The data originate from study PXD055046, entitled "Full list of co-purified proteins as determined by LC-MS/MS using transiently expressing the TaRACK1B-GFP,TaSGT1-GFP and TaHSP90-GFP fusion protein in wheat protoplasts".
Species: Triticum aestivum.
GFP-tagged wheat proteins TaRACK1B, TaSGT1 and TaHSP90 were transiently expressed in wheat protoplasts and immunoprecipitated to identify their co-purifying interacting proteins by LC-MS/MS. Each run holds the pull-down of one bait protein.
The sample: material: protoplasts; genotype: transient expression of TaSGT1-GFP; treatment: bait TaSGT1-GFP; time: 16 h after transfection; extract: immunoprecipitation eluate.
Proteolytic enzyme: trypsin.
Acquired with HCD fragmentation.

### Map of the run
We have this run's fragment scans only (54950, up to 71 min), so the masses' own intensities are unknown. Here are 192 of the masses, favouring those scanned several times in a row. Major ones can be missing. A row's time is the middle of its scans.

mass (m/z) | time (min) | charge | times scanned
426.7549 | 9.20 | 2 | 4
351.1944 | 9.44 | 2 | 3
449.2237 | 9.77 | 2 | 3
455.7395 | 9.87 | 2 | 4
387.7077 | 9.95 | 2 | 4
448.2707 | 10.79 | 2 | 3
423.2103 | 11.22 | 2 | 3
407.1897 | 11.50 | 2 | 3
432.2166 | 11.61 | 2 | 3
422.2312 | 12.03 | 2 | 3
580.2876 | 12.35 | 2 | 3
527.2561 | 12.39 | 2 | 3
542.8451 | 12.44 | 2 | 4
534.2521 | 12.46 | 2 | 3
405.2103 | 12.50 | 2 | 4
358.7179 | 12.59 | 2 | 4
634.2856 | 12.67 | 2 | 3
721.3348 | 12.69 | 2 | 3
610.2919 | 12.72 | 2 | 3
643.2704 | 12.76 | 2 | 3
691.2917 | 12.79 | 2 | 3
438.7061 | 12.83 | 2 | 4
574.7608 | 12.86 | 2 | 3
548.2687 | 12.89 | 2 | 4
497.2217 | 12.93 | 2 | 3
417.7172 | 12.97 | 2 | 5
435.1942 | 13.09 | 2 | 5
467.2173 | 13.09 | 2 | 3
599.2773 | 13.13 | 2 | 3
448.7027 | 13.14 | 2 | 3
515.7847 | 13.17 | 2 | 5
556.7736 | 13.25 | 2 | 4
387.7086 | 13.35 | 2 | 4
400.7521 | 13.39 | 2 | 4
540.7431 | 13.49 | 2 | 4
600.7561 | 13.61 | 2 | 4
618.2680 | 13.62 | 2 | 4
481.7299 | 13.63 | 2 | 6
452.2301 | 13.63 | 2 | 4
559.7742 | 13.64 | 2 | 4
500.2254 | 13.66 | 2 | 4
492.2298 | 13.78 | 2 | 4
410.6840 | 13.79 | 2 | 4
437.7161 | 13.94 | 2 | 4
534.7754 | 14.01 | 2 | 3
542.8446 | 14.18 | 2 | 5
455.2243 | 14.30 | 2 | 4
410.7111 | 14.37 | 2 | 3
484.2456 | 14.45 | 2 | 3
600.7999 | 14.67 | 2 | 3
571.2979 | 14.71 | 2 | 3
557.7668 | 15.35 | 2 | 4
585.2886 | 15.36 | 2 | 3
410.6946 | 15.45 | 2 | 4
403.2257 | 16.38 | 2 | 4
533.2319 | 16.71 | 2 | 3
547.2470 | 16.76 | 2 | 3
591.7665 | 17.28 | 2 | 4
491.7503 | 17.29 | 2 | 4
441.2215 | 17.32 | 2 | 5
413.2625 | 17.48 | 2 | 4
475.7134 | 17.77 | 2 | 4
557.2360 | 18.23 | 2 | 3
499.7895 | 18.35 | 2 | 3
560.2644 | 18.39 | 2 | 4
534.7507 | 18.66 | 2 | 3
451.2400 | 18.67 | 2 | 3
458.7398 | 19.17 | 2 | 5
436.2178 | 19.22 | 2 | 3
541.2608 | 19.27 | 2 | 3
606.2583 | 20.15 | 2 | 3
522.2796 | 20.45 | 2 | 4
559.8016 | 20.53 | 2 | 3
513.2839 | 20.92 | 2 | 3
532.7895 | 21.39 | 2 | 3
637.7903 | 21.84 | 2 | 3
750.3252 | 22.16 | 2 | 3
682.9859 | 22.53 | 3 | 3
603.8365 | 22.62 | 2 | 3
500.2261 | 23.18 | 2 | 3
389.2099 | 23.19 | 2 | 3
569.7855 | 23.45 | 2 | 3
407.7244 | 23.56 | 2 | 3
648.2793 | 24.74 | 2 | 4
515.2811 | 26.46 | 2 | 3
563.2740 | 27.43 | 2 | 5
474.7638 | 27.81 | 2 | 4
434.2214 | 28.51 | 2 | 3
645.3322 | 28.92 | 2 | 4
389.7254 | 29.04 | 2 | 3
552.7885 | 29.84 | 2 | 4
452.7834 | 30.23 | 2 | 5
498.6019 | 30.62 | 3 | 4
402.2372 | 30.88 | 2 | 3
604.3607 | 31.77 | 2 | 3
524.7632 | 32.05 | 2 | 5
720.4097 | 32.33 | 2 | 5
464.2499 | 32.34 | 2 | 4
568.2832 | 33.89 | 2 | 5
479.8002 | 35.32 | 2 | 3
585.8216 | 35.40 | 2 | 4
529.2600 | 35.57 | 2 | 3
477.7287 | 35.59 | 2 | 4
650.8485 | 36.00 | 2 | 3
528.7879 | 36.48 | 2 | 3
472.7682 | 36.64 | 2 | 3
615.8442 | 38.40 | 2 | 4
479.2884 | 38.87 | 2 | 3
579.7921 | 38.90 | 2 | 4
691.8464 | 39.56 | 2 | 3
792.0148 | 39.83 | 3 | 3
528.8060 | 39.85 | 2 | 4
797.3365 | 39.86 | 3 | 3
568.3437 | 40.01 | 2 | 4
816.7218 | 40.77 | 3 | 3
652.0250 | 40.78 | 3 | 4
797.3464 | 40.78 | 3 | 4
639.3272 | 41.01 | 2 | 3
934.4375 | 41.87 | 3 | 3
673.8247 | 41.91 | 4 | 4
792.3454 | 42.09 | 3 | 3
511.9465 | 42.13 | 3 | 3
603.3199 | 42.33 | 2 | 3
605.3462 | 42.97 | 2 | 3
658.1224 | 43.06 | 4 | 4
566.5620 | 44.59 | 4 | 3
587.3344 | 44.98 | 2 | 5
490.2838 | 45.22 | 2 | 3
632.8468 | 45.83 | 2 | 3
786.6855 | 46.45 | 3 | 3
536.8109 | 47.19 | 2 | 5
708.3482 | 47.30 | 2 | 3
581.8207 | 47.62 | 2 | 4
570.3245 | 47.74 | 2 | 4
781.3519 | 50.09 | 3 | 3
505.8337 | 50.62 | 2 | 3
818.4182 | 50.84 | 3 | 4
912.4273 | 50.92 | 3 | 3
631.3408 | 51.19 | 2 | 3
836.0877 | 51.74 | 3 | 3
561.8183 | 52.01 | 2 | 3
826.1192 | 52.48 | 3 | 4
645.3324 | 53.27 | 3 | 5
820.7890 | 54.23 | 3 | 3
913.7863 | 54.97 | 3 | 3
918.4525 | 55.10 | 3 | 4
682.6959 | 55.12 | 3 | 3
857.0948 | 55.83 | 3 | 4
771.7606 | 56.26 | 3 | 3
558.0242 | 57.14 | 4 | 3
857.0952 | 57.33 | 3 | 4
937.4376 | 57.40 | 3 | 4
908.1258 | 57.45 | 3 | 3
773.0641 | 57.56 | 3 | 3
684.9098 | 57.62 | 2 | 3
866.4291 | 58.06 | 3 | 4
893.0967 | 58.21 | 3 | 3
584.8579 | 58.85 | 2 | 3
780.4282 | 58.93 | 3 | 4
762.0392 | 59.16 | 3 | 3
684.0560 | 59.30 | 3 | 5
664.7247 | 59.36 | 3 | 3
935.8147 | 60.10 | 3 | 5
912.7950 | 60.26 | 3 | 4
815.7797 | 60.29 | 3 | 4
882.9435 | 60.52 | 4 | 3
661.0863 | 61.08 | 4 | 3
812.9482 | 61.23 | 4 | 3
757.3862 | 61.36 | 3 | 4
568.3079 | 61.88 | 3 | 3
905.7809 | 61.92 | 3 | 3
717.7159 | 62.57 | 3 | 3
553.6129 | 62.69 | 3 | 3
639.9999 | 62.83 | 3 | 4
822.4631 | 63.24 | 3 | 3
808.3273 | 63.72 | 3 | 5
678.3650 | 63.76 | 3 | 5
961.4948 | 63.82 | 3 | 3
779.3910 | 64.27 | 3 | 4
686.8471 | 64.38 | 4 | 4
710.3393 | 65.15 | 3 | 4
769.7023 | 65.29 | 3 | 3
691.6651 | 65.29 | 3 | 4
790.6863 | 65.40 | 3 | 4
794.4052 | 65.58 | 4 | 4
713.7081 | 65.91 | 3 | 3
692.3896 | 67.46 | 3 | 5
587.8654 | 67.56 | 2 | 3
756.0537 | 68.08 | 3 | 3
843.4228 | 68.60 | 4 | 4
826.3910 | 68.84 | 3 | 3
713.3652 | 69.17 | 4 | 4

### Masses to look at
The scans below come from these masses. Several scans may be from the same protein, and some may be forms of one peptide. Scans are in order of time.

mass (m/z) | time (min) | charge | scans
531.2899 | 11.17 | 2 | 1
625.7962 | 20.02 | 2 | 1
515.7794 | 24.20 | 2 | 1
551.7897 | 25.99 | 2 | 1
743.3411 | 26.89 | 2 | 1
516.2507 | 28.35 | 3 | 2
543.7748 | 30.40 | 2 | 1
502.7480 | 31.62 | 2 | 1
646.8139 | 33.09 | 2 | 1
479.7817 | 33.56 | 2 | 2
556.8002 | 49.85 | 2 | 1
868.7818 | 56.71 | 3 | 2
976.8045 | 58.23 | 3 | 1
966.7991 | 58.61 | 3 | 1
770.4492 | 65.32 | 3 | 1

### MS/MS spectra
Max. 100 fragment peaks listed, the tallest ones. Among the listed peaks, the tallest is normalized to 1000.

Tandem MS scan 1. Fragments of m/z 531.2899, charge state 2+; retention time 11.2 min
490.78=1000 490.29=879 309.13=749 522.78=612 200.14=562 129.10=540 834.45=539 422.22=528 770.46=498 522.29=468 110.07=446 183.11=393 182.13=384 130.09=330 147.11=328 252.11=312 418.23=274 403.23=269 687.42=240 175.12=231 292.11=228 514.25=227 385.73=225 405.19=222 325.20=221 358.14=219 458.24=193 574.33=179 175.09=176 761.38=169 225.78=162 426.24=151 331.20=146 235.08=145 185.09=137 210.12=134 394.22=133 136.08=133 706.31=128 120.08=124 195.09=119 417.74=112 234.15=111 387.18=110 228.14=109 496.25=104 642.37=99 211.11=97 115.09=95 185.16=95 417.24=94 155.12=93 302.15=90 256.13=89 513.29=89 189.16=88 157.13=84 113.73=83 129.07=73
Fragment annotation: 129.10 -> y1-H2O | 130.09 -> y1-NH3 | 147.11 -> y1 | 200.14 -> a2 | 210.12 -> b2-H2O | 211.11 -> b2-NH3 | 228.14 -> b2 | 234.15 -> y2 | 358.14 -> b3-NH3 | 385.73 -> y7-CH4SO++ | 417.74 -> y7++ | 418.23 -> y4 | 458.24 -> b8++ | 522.29 -> parent-H2O++ | 522.78 -> parent-NH3++ | 574.33 -> y5 | 687.42 -> y6 | 770.46 -> y7-CH4SO | 834.45 -> y7
Proposed peptide: QVM(ox)IRPSSK - 99%
Protein: Small ribosomal subunit protein uS8c (LOC123079681, E2F3W4)

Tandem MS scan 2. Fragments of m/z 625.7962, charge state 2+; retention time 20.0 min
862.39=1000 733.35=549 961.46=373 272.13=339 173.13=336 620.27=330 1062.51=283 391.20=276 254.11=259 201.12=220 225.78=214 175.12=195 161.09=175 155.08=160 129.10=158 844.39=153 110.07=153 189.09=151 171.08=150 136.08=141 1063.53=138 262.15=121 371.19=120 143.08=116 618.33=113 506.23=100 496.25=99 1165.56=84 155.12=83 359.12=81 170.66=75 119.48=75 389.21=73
Fragment annotation: 161.09 -> a2 | 171.08 -> b2-H2O | 173.13 -> internal-TV-CO | 175.12 -> y1 | 189.09 -> b2 | 201.12 -> internal-TV | 262.15 -> y2 | 272.13 -> b3-H2O | 371.19 -> b4-H2O | 389.21 -> b4 | 391.20 -> y3 | 506.23 -> y4 | 620.27 -> y5 | 733.35 -> y6 | 844.39 -> y7-H2O | 862.39 -> y7 | 961.46 -> y8 | 1062.51 -> y9
Proposed peptide: TSTVEINDESR - 99%
Protein: DNA/RNA-binding protein Alba-like domain-containing protein (LOC123077623, A0A3B6GSL2)

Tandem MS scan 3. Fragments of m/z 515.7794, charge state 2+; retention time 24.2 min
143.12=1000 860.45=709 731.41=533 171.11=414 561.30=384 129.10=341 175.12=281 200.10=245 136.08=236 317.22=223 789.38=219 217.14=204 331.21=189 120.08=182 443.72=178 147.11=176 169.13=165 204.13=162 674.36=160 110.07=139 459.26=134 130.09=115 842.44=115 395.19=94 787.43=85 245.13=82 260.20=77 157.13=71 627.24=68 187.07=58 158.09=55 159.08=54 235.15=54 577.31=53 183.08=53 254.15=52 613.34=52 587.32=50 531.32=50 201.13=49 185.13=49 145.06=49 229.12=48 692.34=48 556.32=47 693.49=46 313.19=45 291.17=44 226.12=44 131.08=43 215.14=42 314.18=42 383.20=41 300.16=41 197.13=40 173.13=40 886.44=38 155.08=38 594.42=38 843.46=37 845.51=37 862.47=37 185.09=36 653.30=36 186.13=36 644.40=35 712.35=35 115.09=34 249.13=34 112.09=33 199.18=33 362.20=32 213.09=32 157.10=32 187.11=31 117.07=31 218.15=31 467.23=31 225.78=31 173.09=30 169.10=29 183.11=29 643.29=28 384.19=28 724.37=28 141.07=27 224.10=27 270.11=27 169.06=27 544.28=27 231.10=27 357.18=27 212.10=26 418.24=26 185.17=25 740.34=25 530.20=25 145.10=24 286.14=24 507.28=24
Fragment annotation: 112.09 -> immonium R-NH3 | 143.12 -> a2 | 158.09 -> y1-NH3 | 171.11 -> b2 | 175.12 -> y1 | 286.14 -> internal-VEG | 300.16 -> b3 | 314.18 -> y3-NH3 | 331.21 -> y3 | 357.18 -> b4 | 544.28 -> y5-NH3 | 561.30 -> y5 | 731.41 -> y7 | 842.44 -> y8-H2O | 860.45 -> y8
Proposed peptide: AVEGITEGVR - 80%; or anything else - 20%
Protein: DNA/RNA-binding protein Alba-like domain-containing protein (LOC123077623, A0A3B6GSL2), if the peptide is right

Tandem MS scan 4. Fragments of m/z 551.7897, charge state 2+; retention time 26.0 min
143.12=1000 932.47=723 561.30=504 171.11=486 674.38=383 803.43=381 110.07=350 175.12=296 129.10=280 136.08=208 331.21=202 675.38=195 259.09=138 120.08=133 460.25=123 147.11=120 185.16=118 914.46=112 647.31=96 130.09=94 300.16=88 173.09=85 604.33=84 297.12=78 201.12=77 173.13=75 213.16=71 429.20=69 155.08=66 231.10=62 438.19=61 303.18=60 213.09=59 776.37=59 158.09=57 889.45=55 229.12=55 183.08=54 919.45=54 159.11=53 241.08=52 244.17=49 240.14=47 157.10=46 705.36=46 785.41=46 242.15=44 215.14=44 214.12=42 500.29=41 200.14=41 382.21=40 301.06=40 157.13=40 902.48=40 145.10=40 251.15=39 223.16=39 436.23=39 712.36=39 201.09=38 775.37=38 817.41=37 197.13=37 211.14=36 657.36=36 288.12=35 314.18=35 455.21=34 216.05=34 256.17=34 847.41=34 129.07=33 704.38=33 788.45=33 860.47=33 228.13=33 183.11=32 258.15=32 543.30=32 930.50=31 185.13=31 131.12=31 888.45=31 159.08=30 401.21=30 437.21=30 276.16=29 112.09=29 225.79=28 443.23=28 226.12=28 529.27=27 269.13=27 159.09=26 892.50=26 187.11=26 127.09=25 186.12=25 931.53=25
Fragment annotation: 112.09 -> immonium R-NH3 | 129.10 -> internal-GV-CO | 143.12 -> a2 | 157.10 -> internal-GV | 158.09 -> y1-NH3 | 171.11 -> b2 | 175.12 -> y1 | 197.13 -> internal-IT-H2O | 201.12 -> internal-VE-CO | 213.09 -> internal-TE-H2O | 215.14 -> internal-IT | 229.12 -> internal-VE | 231.10 -> internal-TE | 241.08 -> internal-EE-H2O | 259.09 -> internal-EE | 288.12 -> internal-TEG | 300.16 -> b3 | 314.18 -> y3-NH3 | 331.21 -> y3 | 401.21 -> a4 | 429.20 -> b4 | 443.23 -> y4-NH3 | 460.25 -> y4 | 561.30 -> y5 | 657.36 -> y6-NH3 | 674.38 -> y6 | 785.41 -> y7-H2O | 803.43 -> y7 | 914.46 -> y8-H2O | 932.47 -> y8
Proposed peptide: AVEEITEGVR - 99%
Protein: a variant or close relative of DNA/RNA-binding protein Alba-like domain-containing protein (LOC123077623, A0A3B6GSL2)

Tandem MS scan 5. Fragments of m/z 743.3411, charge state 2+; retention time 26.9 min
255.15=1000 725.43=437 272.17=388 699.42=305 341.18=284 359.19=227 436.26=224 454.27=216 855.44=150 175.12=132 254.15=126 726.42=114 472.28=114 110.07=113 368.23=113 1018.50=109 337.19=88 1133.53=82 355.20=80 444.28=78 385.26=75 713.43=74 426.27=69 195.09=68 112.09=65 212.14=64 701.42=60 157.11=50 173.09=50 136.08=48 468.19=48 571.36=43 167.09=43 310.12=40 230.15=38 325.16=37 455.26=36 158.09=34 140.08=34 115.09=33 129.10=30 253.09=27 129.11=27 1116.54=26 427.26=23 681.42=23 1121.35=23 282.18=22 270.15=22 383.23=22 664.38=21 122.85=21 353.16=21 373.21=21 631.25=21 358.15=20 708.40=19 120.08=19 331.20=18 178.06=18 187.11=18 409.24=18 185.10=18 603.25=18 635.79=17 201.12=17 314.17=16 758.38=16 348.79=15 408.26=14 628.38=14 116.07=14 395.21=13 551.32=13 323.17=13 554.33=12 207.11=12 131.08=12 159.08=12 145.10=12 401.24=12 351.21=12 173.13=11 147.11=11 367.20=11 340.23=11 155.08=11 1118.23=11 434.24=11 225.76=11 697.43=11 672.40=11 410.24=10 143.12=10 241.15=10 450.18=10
Fragment annotation: 110.07 -> immonium H | 112.09 -> immonium R-NH3 | 129.11 -> immonium R | 131.08 -> a2 | 136.08 -> immonium Y | 157.11 -> y1-H2O | 158.09 -> y1-NH3 | 159.08 -> b2 | 175.12 -> y1 | 325.16 -> a4 | 353.16 -> b4 | 395.21 -> y3 | 450.18 -> b5-H2O | 468.19 -> b5 | 603.25 -> a6 | 631.25 -> b6 | 635.79 -> y10++ | 758.38 -> y6 | 855.44 -> y7 | 1018.50 -> y8 | 1133.53 -> y9
Proposed peptide: SAGHDYPYSIGYR - 90%
Protein: K Homology domain-containing protein (CFC21_057637, A0A9R1GK71)

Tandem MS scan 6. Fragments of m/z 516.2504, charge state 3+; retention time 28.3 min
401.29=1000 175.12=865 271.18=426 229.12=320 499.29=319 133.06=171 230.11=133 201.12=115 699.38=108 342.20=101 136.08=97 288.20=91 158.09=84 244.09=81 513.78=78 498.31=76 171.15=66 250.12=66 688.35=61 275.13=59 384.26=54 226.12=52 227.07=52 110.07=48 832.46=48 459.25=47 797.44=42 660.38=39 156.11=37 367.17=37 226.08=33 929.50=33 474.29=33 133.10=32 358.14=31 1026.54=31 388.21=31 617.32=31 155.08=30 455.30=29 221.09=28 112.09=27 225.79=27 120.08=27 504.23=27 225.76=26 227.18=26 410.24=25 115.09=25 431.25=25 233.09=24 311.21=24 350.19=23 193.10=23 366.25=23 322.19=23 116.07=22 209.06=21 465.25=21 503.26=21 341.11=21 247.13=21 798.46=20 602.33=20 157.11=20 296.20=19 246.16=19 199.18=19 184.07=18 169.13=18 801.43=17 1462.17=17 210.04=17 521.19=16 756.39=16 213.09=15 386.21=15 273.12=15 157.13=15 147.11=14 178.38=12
Fragment annotation: nothing assigned
Proposed peptide: no reliable match

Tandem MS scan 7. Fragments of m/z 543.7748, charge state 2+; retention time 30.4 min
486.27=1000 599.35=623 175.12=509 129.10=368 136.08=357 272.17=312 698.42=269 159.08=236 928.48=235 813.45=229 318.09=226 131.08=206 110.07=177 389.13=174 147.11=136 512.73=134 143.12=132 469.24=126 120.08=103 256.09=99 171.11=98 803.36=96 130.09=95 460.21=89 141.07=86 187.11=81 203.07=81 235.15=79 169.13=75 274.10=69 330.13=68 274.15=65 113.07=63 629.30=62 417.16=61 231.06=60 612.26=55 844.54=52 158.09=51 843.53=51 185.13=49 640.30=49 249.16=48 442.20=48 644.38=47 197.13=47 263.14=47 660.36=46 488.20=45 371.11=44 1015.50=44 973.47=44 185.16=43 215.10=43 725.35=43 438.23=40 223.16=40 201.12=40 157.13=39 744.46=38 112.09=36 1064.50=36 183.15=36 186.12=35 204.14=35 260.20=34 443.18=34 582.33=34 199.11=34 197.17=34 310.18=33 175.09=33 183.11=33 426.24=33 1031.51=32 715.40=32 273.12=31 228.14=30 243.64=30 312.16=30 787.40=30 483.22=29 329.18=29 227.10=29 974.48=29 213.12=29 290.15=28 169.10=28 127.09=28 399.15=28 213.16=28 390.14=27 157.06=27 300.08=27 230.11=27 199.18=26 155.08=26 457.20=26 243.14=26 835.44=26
Fragment annotation: 112.09 -> immonium R-NH3 | 131.08 -> a2 | 141.07 -> b2-H2O | 158.09 -> y1-NH3 | 159.08 -> b2 | 169.13 -> internal-PV-CO | 175.12 -> y1 | 185.16 -> internal-VL-CO | 187.11 -> internal-DV-CO | 197.13 -> internal-PV | 203.07 -> internal-SD | 213.16 -> internal-VL | 215.10 -> internal-DV | 231.06 -> internal-DD | 256.09 -> b3-H2O | 273.12 -> y2-NH3 | 274.10 -> b3 | 290.15 -> y2 | 300.08 -> internal-SDD-H2O | 312.16 -> internal-PVD | 318.09 -> internal-SDD | 330.13 -> internal-DDV | 417.16 -> internal-SDDV | 460.21 -> a5 | 469.24 -> y4-NH3 | 486.27 -> y4 | 488.20 -> b5 | 582.33 -> y5-NH3 | 599.35 -> y5 | 698.42 -> y6 | 813.45 -> y7 | 928.48 -> y8
Proposed peptide: ASDDVLPVDR - 99%
Protein: K Homology domain-containing protein (CFC21_057637, A0A9R1GK71)

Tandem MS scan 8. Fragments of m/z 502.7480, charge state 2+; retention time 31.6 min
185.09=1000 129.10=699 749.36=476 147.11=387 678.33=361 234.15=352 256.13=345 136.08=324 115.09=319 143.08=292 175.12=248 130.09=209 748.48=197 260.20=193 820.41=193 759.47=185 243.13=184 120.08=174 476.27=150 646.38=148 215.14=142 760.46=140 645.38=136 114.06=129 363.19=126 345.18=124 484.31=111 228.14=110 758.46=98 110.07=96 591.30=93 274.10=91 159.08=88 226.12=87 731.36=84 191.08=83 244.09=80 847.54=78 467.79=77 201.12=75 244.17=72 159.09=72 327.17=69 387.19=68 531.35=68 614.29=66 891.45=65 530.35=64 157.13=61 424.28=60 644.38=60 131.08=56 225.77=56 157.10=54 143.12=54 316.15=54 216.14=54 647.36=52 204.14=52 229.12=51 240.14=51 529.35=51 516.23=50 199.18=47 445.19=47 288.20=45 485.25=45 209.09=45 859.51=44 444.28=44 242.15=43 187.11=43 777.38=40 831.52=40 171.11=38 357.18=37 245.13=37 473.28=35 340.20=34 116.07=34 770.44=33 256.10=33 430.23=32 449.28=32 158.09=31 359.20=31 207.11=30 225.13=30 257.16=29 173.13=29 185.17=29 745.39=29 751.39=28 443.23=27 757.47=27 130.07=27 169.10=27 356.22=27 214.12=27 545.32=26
Fragment annotation: 114.06 -> b1 | 129.10 -> y1-H2O | 130.09 -> y1-NH3 | 147.11 -> y1 | 157.10 -> a2 | 185.09 -> b2 | 228.14 -> a3 | 244.17 -> y2 | 256.13 -> b3 | 731.36 -> y7-H2O | 749.36 -> y7 | 820.41 -> y8 | 891.45 -> y9
Proposed peptide: (ac)-AAASMVGMPK - 40%; or anything else - 60%
Protein: Uncharacterized protein (CFC21_006624, A0A9R1DCE2), if the peptide is right

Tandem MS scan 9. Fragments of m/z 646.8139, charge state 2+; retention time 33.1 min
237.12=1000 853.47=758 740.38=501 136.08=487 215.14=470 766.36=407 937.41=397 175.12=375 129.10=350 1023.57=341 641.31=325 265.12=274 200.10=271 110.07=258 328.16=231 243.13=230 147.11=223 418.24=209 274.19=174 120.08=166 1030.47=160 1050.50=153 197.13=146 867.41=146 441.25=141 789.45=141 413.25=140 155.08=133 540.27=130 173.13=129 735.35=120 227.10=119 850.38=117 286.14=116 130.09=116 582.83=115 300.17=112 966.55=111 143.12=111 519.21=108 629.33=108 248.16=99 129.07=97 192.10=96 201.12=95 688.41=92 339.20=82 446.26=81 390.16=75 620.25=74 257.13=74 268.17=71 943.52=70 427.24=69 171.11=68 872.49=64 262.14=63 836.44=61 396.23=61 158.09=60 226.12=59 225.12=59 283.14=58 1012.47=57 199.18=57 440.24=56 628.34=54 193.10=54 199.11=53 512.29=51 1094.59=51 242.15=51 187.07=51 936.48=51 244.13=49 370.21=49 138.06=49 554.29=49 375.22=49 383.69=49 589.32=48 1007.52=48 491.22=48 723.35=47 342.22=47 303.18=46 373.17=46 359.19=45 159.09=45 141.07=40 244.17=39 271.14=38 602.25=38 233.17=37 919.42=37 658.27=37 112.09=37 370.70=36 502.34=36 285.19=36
Fragment annotation: nothing assigned
Proposed peptide: unidentified

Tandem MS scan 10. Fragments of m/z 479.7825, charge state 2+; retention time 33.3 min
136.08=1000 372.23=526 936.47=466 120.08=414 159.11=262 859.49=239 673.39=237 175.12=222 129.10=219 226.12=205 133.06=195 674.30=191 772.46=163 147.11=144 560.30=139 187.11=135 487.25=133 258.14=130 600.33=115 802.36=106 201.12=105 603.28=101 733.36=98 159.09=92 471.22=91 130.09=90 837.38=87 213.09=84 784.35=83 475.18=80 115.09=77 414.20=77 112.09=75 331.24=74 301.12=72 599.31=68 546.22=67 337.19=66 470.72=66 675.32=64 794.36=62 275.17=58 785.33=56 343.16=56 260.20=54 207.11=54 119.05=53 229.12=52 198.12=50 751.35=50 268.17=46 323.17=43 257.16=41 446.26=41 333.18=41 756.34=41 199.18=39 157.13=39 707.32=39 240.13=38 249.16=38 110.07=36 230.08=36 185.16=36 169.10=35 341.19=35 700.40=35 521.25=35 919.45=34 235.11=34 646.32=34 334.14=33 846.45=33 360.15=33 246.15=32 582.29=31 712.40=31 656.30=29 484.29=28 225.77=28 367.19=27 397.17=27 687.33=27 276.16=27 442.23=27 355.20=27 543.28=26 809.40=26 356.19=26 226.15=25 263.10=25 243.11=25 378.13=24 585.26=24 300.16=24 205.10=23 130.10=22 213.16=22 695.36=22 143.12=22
Fragment annotation: 129.10 -> y1-H2O | 130.09 -> y1-NH3 | 147.11 -> y1 | 159.11 -> a2 | 169.10 -> b2-H2O | 187.11 -> b2 | 260.20 -> y2 | 268.17 -> b3-H2O | 331.24 -> y3 | 446.26 -> y4 | 543.28 -> y5-NH3 | 560.30 -> y5 | 673.39 -> y6 | 772.46 -> y7 | 859.49 -> y8
Proposed peptide: VSVLNDALK - 99%
Protein: Small ribosomal subunit protein uS8c (LOC123079681, E2F3W4)
Looks chimeric with: KPDFDAYIDPQK, charge 3, m/z 479.57; its peaks: 275.17 -> y2 | 341.19 -> b3 | 372.23 -> y3 | 487.25 -> y4 | 603.28 -> b5 | 837.38 -> b7

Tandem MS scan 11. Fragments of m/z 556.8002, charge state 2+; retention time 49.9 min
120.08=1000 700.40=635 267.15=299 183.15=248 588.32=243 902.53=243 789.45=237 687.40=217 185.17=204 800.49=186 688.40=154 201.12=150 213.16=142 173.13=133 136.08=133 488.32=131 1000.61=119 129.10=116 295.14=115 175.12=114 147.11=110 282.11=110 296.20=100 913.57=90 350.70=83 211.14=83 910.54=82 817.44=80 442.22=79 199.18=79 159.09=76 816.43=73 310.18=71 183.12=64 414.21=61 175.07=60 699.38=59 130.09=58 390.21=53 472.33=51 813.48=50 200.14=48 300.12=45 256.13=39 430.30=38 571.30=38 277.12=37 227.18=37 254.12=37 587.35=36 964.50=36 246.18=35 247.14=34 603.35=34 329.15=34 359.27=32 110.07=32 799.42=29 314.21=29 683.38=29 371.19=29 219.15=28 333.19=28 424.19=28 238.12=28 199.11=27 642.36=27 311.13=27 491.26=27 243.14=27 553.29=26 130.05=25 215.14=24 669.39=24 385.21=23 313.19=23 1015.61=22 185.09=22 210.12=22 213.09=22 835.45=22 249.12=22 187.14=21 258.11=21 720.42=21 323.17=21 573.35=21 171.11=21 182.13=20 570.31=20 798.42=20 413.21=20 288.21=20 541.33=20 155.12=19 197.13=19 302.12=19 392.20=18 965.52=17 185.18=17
Fragment annotation: 175.07 -> a2 | 175.12 -> y1 | 282.11 -> b3-H2O | 288.21 -> y2 | 300.12 -> b3 | 350.70 -> y6++ | 385.21 -> a4 | 413.21 -> b4 | 488.32 -> y4 | 603.35 -> y5 | 683.38 -> y6-NH3 | 700.40 -> y6 | 813.48 -> y7 | 910.54 -> y8
Proposed peptide: DSPLPDSLLR - 99%
Protein: Histone deacetylase domain-containing protein (CFC21_070729, A0A9R1KS61)

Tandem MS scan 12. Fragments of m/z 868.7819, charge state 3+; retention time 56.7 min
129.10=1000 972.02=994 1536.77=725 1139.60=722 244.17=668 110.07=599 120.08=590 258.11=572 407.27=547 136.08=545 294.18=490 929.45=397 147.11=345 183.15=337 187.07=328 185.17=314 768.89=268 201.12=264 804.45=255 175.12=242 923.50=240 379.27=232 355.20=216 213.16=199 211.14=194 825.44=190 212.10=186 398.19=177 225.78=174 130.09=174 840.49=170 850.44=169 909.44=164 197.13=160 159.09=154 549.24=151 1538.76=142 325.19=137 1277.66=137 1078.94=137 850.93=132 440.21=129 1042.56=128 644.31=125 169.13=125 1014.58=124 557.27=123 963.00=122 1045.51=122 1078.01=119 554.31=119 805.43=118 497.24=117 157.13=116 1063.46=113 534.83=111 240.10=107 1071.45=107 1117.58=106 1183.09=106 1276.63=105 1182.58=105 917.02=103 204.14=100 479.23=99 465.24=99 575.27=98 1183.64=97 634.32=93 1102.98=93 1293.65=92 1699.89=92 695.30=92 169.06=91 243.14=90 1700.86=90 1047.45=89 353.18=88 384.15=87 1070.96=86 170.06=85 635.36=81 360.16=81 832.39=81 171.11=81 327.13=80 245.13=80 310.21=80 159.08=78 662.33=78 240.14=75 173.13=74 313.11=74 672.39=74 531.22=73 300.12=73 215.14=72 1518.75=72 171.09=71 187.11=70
Fragment annotation: 110.07 -> immonium H | 120.08 -> immonium F | 129.10 -> y1-H2O | 130.09 -> y1-NH3 | 136.08 -> immonium Y | 147.11 -> y1 | 159.08 -> a2 | 169.06 -> b2-H2O | 169.13 -> internal-PV-CO | 173.13 -> internal-LS-CO | 183.15 -> internal-IP-CO | 185.17 -> internal-VI-CO | 187.07 -> b2 | 187.11 -> y3++ | 197.13 -> internal-PV | 201.12 -> internal-LS | 211.14 -> internal-IP | 213.16 -> internal-VI | 240.10 -> b3-H2O | 244.17 -> y2 | 245.13 -> internal-FP | 258.11 -> b3 | 294.18 -> internal-PPV | 310.21 -> internal-PVI | 353.18 -> b4-H2O | 355.20 -> y3-H2O | 398.19 -> internal-PYH | 407.27 -> internal-PPVI | 440.21 -> b5-H2O | 465.24 -> y9++ | 497.24 -> b6-H2O | 557.27 -> y5-H2O | 575.27 -> y5 | 644.31 -> b7-H2O | 768.89 -> y14++ | 825.44 -> y15++ | 923.50 -> y17++ | 929.45 -> y9 | 963.00 -> y18-H2O++ | 972.02 -> y18++ | 1042.56 -> y10 | 1117.58 -> y21++ | 1139.60 -> y11 | 1518.75 -> y14-H2O | 1536.77 -> y14
Proposed peptide: EGALSGFPPVIPYHPLPASVSDEPK - 99%
Protein: a variant or close relative of K Homology domain-containing protein (CFC21_057637, A0A9R1GK71)

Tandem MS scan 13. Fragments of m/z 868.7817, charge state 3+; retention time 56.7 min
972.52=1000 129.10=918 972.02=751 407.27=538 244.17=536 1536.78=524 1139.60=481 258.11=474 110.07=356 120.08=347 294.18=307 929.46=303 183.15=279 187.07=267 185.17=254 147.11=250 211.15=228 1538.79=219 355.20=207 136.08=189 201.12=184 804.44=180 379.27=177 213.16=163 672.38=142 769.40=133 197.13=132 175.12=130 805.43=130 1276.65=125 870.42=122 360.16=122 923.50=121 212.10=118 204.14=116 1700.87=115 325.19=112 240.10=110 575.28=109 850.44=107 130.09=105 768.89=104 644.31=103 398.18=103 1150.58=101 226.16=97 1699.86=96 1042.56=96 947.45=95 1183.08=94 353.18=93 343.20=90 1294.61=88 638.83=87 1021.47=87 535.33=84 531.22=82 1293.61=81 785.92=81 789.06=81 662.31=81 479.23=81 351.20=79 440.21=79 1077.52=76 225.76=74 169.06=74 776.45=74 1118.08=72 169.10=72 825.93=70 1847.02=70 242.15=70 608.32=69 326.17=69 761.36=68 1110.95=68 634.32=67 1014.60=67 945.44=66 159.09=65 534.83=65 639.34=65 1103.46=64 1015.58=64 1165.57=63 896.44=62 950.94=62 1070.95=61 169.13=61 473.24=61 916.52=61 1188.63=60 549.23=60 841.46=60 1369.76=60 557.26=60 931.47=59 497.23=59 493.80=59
The same precursor as scan 12 and at about the same time. Shared peaks include scan 12's y5, y9, y10, y11, y14, y14++, y17++ and y18++.
Fragment annotation: 110.07 -> immonium H | 120.08 -> immonium F | 129.10 -> y1-H2O | 130.09 -> y1-NH3 | 136.08 -> immonium Y | 147.11 -> y1 | 169.06 -> b2-H2O | 187.07 -> b2 | 226.16 -> y2-H2O | 240.10 -> b3-H2O | 244.17 -> y2 | 258.11 -> b3 | 294.18 -> internal-PPV | 353.18 -> b4-H2O | 355.20 -> y3-H2O | 398.18 -> internal-PYH | 407.27 -> internal-PPVI | 440.21 -> b5-H2O | 497.23 -> b6-H2O | 557.26 -> y5-H2O | 575.28 -> y5 | 608.32 -> internal-PYHPL | 634.32 -> a7 | 638.83 -> y12++ | 644.31 -> b7-H2O | 662.31 -> b7 | 761.36 -> y7 | 768.89 -> y14++ | 769.40 -> y14++ 13C | 923.50 -> y17++ | 929.46 -> y9 | 972.02 -> y18++ | 972.52 -> y18++ 13C | 1042.56 -> y10 | 1139.60 -> y11 | 1276.65 -> y12 | 1536.78 -> y14
Proposed peptide: EGALSGFPPVIPYHPLPASVSDEPK - 99%
Protein: a variant or close relative of K Homology domain-containing protein (CFC21_057637, A0A9R1GK71)

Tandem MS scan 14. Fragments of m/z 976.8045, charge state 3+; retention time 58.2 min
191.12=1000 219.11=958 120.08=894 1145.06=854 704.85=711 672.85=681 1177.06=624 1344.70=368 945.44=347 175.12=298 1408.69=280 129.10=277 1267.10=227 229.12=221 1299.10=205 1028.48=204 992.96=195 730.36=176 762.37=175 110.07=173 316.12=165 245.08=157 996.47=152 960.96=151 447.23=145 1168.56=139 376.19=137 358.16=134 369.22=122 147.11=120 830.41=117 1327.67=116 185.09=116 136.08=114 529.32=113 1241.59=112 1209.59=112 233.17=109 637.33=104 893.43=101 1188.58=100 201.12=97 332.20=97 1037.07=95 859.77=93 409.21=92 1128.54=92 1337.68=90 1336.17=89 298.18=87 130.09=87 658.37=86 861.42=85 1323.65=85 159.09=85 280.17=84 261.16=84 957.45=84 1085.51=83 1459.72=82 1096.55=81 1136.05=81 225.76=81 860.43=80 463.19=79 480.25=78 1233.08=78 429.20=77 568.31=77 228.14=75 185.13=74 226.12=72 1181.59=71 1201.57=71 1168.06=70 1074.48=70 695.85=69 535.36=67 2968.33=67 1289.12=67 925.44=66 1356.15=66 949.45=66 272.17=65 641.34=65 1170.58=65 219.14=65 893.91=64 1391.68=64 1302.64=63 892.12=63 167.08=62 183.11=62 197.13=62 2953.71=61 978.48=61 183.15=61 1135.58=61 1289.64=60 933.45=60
Fragment annotation: 120.08 -> immonium F | 136.08 -> immonium Y | 167.08 -> internal-PS-H2O | 175.12 -> y1 | 183.11 -> internal-SL-H2O | 185.09 -> internal-PS | 185.13 -> internal-LA | 191.12 -> a2 | 201.12 -> internal-SL | 219.11 -> b2 | 229.12 -> internal-LD | 233.17 -> internal-FL-CO | 245.08 -> internal-DE | 261.16 -> internal-FL | 280.17 -> internal-PSL-H2O | 298.18 -> internal-PSL | 332.20 -> b3 | 358.16 -> internal-LDE | 369.22 -> internal-PSLA | 376.19 -> internal-FLD | 447.23 -> b4 | 529.32 -> y4 | 568.31 -> internal-PSLAAQ | 641.34 -> y5-NH3 | 658.37 -> y5 | 672.85 -> y11-CH4SO++ | 695.85 -> y11-H2O++ | 704.85 -> y11++ | 730.36 -> y12-CH4SO++ | 762.37 -> y12++ | 925.44 -> y15-CH4SO++ | 933.45 -> y7-NH3 | 957.45 -> y15++ | 960.96 -> y16-CH4SO++ | 992.96 -> y16++ | 996.47 -> y17-CH4SO++ | 1028.48 -> y17++ | 1128.54 -> y19++ | 1145.06 -> y20-CH4SO++ | 1168.06 -> y20-H2O++ | 1168.56 -> y20-NH3++ | 1177.06 -> y20++ | 1209.59 -> y21-CH4SO++ | 1233.08 -> y21-NH3++ | 1241.59 -> y21++ | 1267.10 -> y22-CH4SO++ | 1299.10 -> y22++ | 1344.70 -> y11-CH4SO | 1391.68 -> y11-NH3 | 1408.69 -> y11 | 1459.72 -> y12-CH4SO
Proposed peptide: AFLDEPSLAAQFDDPTM(ox)LYEEPTRR - 90%
Protein: a variant or close relative of Histone deacetylase domain-containing protein (CFC21_070729, A0A9R1KS61)

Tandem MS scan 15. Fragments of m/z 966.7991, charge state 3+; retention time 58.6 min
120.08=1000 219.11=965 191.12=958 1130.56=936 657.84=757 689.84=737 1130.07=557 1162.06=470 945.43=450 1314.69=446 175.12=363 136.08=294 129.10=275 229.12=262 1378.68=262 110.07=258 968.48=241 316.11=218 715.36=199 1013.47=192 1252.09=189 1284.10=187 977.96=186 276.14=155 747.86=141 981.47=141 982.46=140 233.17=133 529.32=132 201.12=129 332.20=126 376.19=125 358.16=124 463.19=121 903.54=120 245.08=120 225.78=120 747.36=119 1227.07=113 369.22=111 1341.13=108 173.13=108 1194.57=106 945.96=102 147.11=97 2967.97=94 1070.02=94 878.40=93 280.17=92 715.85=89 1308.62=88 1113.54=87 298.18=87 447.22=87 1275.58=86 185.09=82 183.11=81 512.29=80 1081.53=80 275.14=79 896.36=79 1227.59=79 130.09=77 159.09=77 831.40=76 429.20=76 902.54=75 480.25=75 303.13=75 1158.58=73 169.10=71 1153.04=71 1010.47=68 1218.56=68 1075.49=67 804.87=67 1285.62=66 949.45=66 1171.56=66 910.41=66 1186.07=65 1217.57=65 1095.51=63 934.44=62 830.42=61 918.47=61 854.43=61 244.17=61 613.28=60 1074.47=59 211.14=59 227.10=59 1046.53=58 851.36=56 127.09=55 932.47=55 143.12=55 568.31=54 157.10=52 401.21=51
Fragment annotation: 120.08 -> immonium F | 136.08 -> immonium Y | 157.10 -> internal-PS-CO | 169.10 -> internal-PA | 173.13 -> internal-SL-CO | 175.12 -> y1 | 183.11 -> internal-SL-H2O | 185.09 -> internal-PS | 191.12 -> a2 | 201.12 -> internal-SL | 219.11 -> b2 | 227.10 -> internal-EP | 229.12 -> internal-LD | 245.08 -> internal-DE | 276.14 -> internal-QF | 280.17 -> internal-PSL-H2O | 298.18 -> internal-PSL | 332.20 -> b3 | 358.16 -> internal-LDE | 369.22 -> internal-PSLA | 376.19 -> internal-FLD | 447.22 -> b4 | 512.29 -> y4-NH3 | 529.32 -> y4 | 568.31 -> internal-PSLAAQ | 657.84 -> y11-CH4SO++ | 689.84 -> y11++ | 715.36 -> y12-CH4SO++ | 747.36 -> y12++ | 747.86 -> y12++ 13C | 804.87 -> y13++ | 878.40 -> y14++ | 932.47 -> y7-H2O | 945.96 -> y16-CH4SO++ | 977.96 -> y16++ | 981.47 -> y17-CH4SO++ | 1013.47 -> y17++ | 1046.53 -> y8-NH3 | 1070.02 -> y18++ | 1081.53 -> y19-CH4SO++ | 1113.54 -> y19++ | 1130.07 -> y20-CH4SO++ | 1130.56 -> y20-CH4SO++ 13C | 1153.04 -> y20-H2O++ | 1162.06 -> y20++ | 1217.57 -> y21-H2O++ | 1252.09 -> y22-CH4SO++ | 1275.58 -> y22-NH3++ | 1284.10 -> y22++ | 1314.69 -> y11-CH4SO | 1378.68 -> y11
Proposed peptide: AFLDEPSLAAQFDDPAM(ox)LYEEPTRR - 90%
Protein: Histone deacetylase domain-containing protein (CFC21_070729, A0A9R1KS61)

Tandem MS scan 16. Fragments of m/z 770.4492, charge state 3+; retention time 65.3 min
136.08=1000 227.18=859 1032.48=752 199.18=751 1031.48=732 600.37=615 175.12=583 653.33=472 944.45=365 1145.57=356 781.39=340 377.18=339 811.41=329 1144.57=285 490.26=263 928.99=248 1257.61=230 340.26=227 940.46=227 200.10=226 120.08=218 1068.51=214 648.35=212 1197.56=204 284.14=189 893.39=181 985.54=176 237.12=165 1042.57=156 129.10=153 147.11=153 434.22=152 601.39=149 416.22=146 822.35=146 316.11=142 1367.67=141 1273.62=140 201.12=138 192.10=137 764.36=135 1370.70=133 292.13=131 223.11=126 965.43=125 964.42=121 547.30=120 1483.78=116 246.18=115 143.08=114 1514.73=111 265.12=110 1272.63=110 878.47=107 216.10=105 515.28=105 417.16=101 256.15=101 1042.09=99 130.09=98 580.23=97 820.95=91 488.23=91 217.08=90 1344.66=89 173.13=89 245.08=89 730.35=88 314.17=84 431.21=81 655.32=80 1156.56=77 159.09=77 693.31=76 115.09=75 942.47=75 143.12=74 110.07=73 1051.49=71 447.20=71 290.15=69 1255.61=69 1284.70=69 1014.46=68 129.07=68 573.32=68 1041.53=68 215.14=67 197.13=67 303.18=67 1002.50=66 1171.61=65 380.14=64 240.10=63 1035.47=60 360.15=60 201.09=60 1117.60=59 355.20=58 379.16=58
Fragment annotation: 129.10 -> y1-H2O | 130.09 -> y1-NH3 | 147.11 -> y1 | 199.18 -> a2 | 215.14 -> y4-NH3++ | 227.18 -> b2 | 246.18 -> y2 | 340.26 -> b3 | 355.20 -> internal-PGSL | 600.37 -> y6 | 820.95 -> y16++ | 878.47 -> y17++ | 928.99 -> y18++ | 1171.61 -> y11 | 1284.70 -> y12
Proposed peptide: LLLLTDVSGILADRNDPGSLVK - 90%
Protein: acetylglutamate kinase (CAMPLR22A2D_LOCUS4144, A0A9R1EW95)
Looks chimeric with: YTDEALEAAAQLSYQYISDR, charge 3, m/z 769.70; its peaks: 175.12 -> y1 | 265.12 -> b2 | 290.15 -> y2 | 377.18 -> y3 | 490.26 -> y4 | 580.23 -> b5 | 653.33 -> y5 | 693.31 -> b6 | 781.39 -> y6 | 893.39 -> b8 | 944.45 -> y7 | 964.42 -> b9 | 1031.48 -> y8 | 1035.47 -> b10 | 1144.57 -> y9 | 1272.63 -> y10

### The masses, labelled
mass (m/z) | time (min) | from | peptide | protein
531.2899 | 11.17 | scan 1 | QVM(ox)IRPSSK | Small ribosomal subunit protein uS8c (E2F3W4)
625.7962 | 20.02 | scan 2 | TSTVEINDESR | DNA/RNA-binding protein Alba-like domain-containing protein (A0A3B6GSL2)
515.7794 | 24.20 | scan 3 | AVEGITEGVR (uncertain) | DNA/RNA-binding protein Alba-like domain-containing protein (A0A3B6GSL2), if the peptide is right
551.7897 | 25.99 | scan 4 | AVEEITEGVR | a variant or close relative of DNA/RNA-binding protein Alba-like domain-containing protein (A0A3B6GSL2)
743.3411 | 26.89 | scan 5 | SAGHDYPYSIGYR | K Homology domain-containing protein (A0A9R1GK71)
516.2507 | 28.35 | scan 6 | unassigned | -
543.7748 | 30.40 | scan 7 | ASDDVLPVDR | K Homology domain-containing protein (A0A9R1GK71)
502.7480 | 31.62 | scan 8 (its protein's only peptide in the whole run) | (ac)-AAASMVGMPK (only a guess) | Uncharacterized protein (A0A9R1DCE2), if the peptide is right (rests on one peptide)
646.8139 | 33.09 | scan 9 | unassigned | -
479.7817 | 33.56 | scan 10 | VSVLNDALK | Small ribosomal subunit protein uS8c (E2F3W4)
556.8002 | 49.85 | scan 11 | DSPLPDSLLR | Histone deacetylase domain-containing protein (A0A9R1KS61)
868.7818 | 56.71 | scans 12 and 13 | EGALSGFPPVIPYHPLPASVSDEPK | a variant or close relative of K Homology domain-containing protein (A0A9R1GK71)
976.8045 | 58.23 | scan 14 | AFLDEPSLAAQFDDPTM(ox)LYEEPTRR | a variant or close relative of Histone deacetylase domain-containing protein (A0A9R1KS61)
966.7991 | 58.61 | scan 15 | AFLDEPSLAAQFDDPAM(ox)LYEEPTRR | Histone deacetylase domain-containing protein (A0A9R1KS61)
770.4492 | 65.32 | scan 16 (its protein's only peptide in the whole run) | LLLLTDVSGILADRNDPGSLVK | acetylglutamate kinase (A0A9R1EW95) (rests on one peptide)

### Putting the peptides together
- Scans 1 and 10: 2 peptides of Small ribosomal subunit protein uS8c (LOC123079681, E2F3W4). These scans cover residues 4-12 and 24-32 of its 130 residues.
- Scans 2 and 4: 2 peptides of DNA/RNA-binding protein Alba-like domain-containing protein (LOC123077623, A0A3B6GSL2) or of its close relatives. Scan 3 may belong here too.
- Scans 5, 7, 12 and 13: 3 peptides of K Homology domain-containing protein (CFC21_057637, A0A9R1GK71) or of its close relatives.
- Scans 11, 14 and 15: 3 peptides of Histone deacetylase domain-containing protein (CFC21_070729, A0A9R1KS61) or of its close relatives.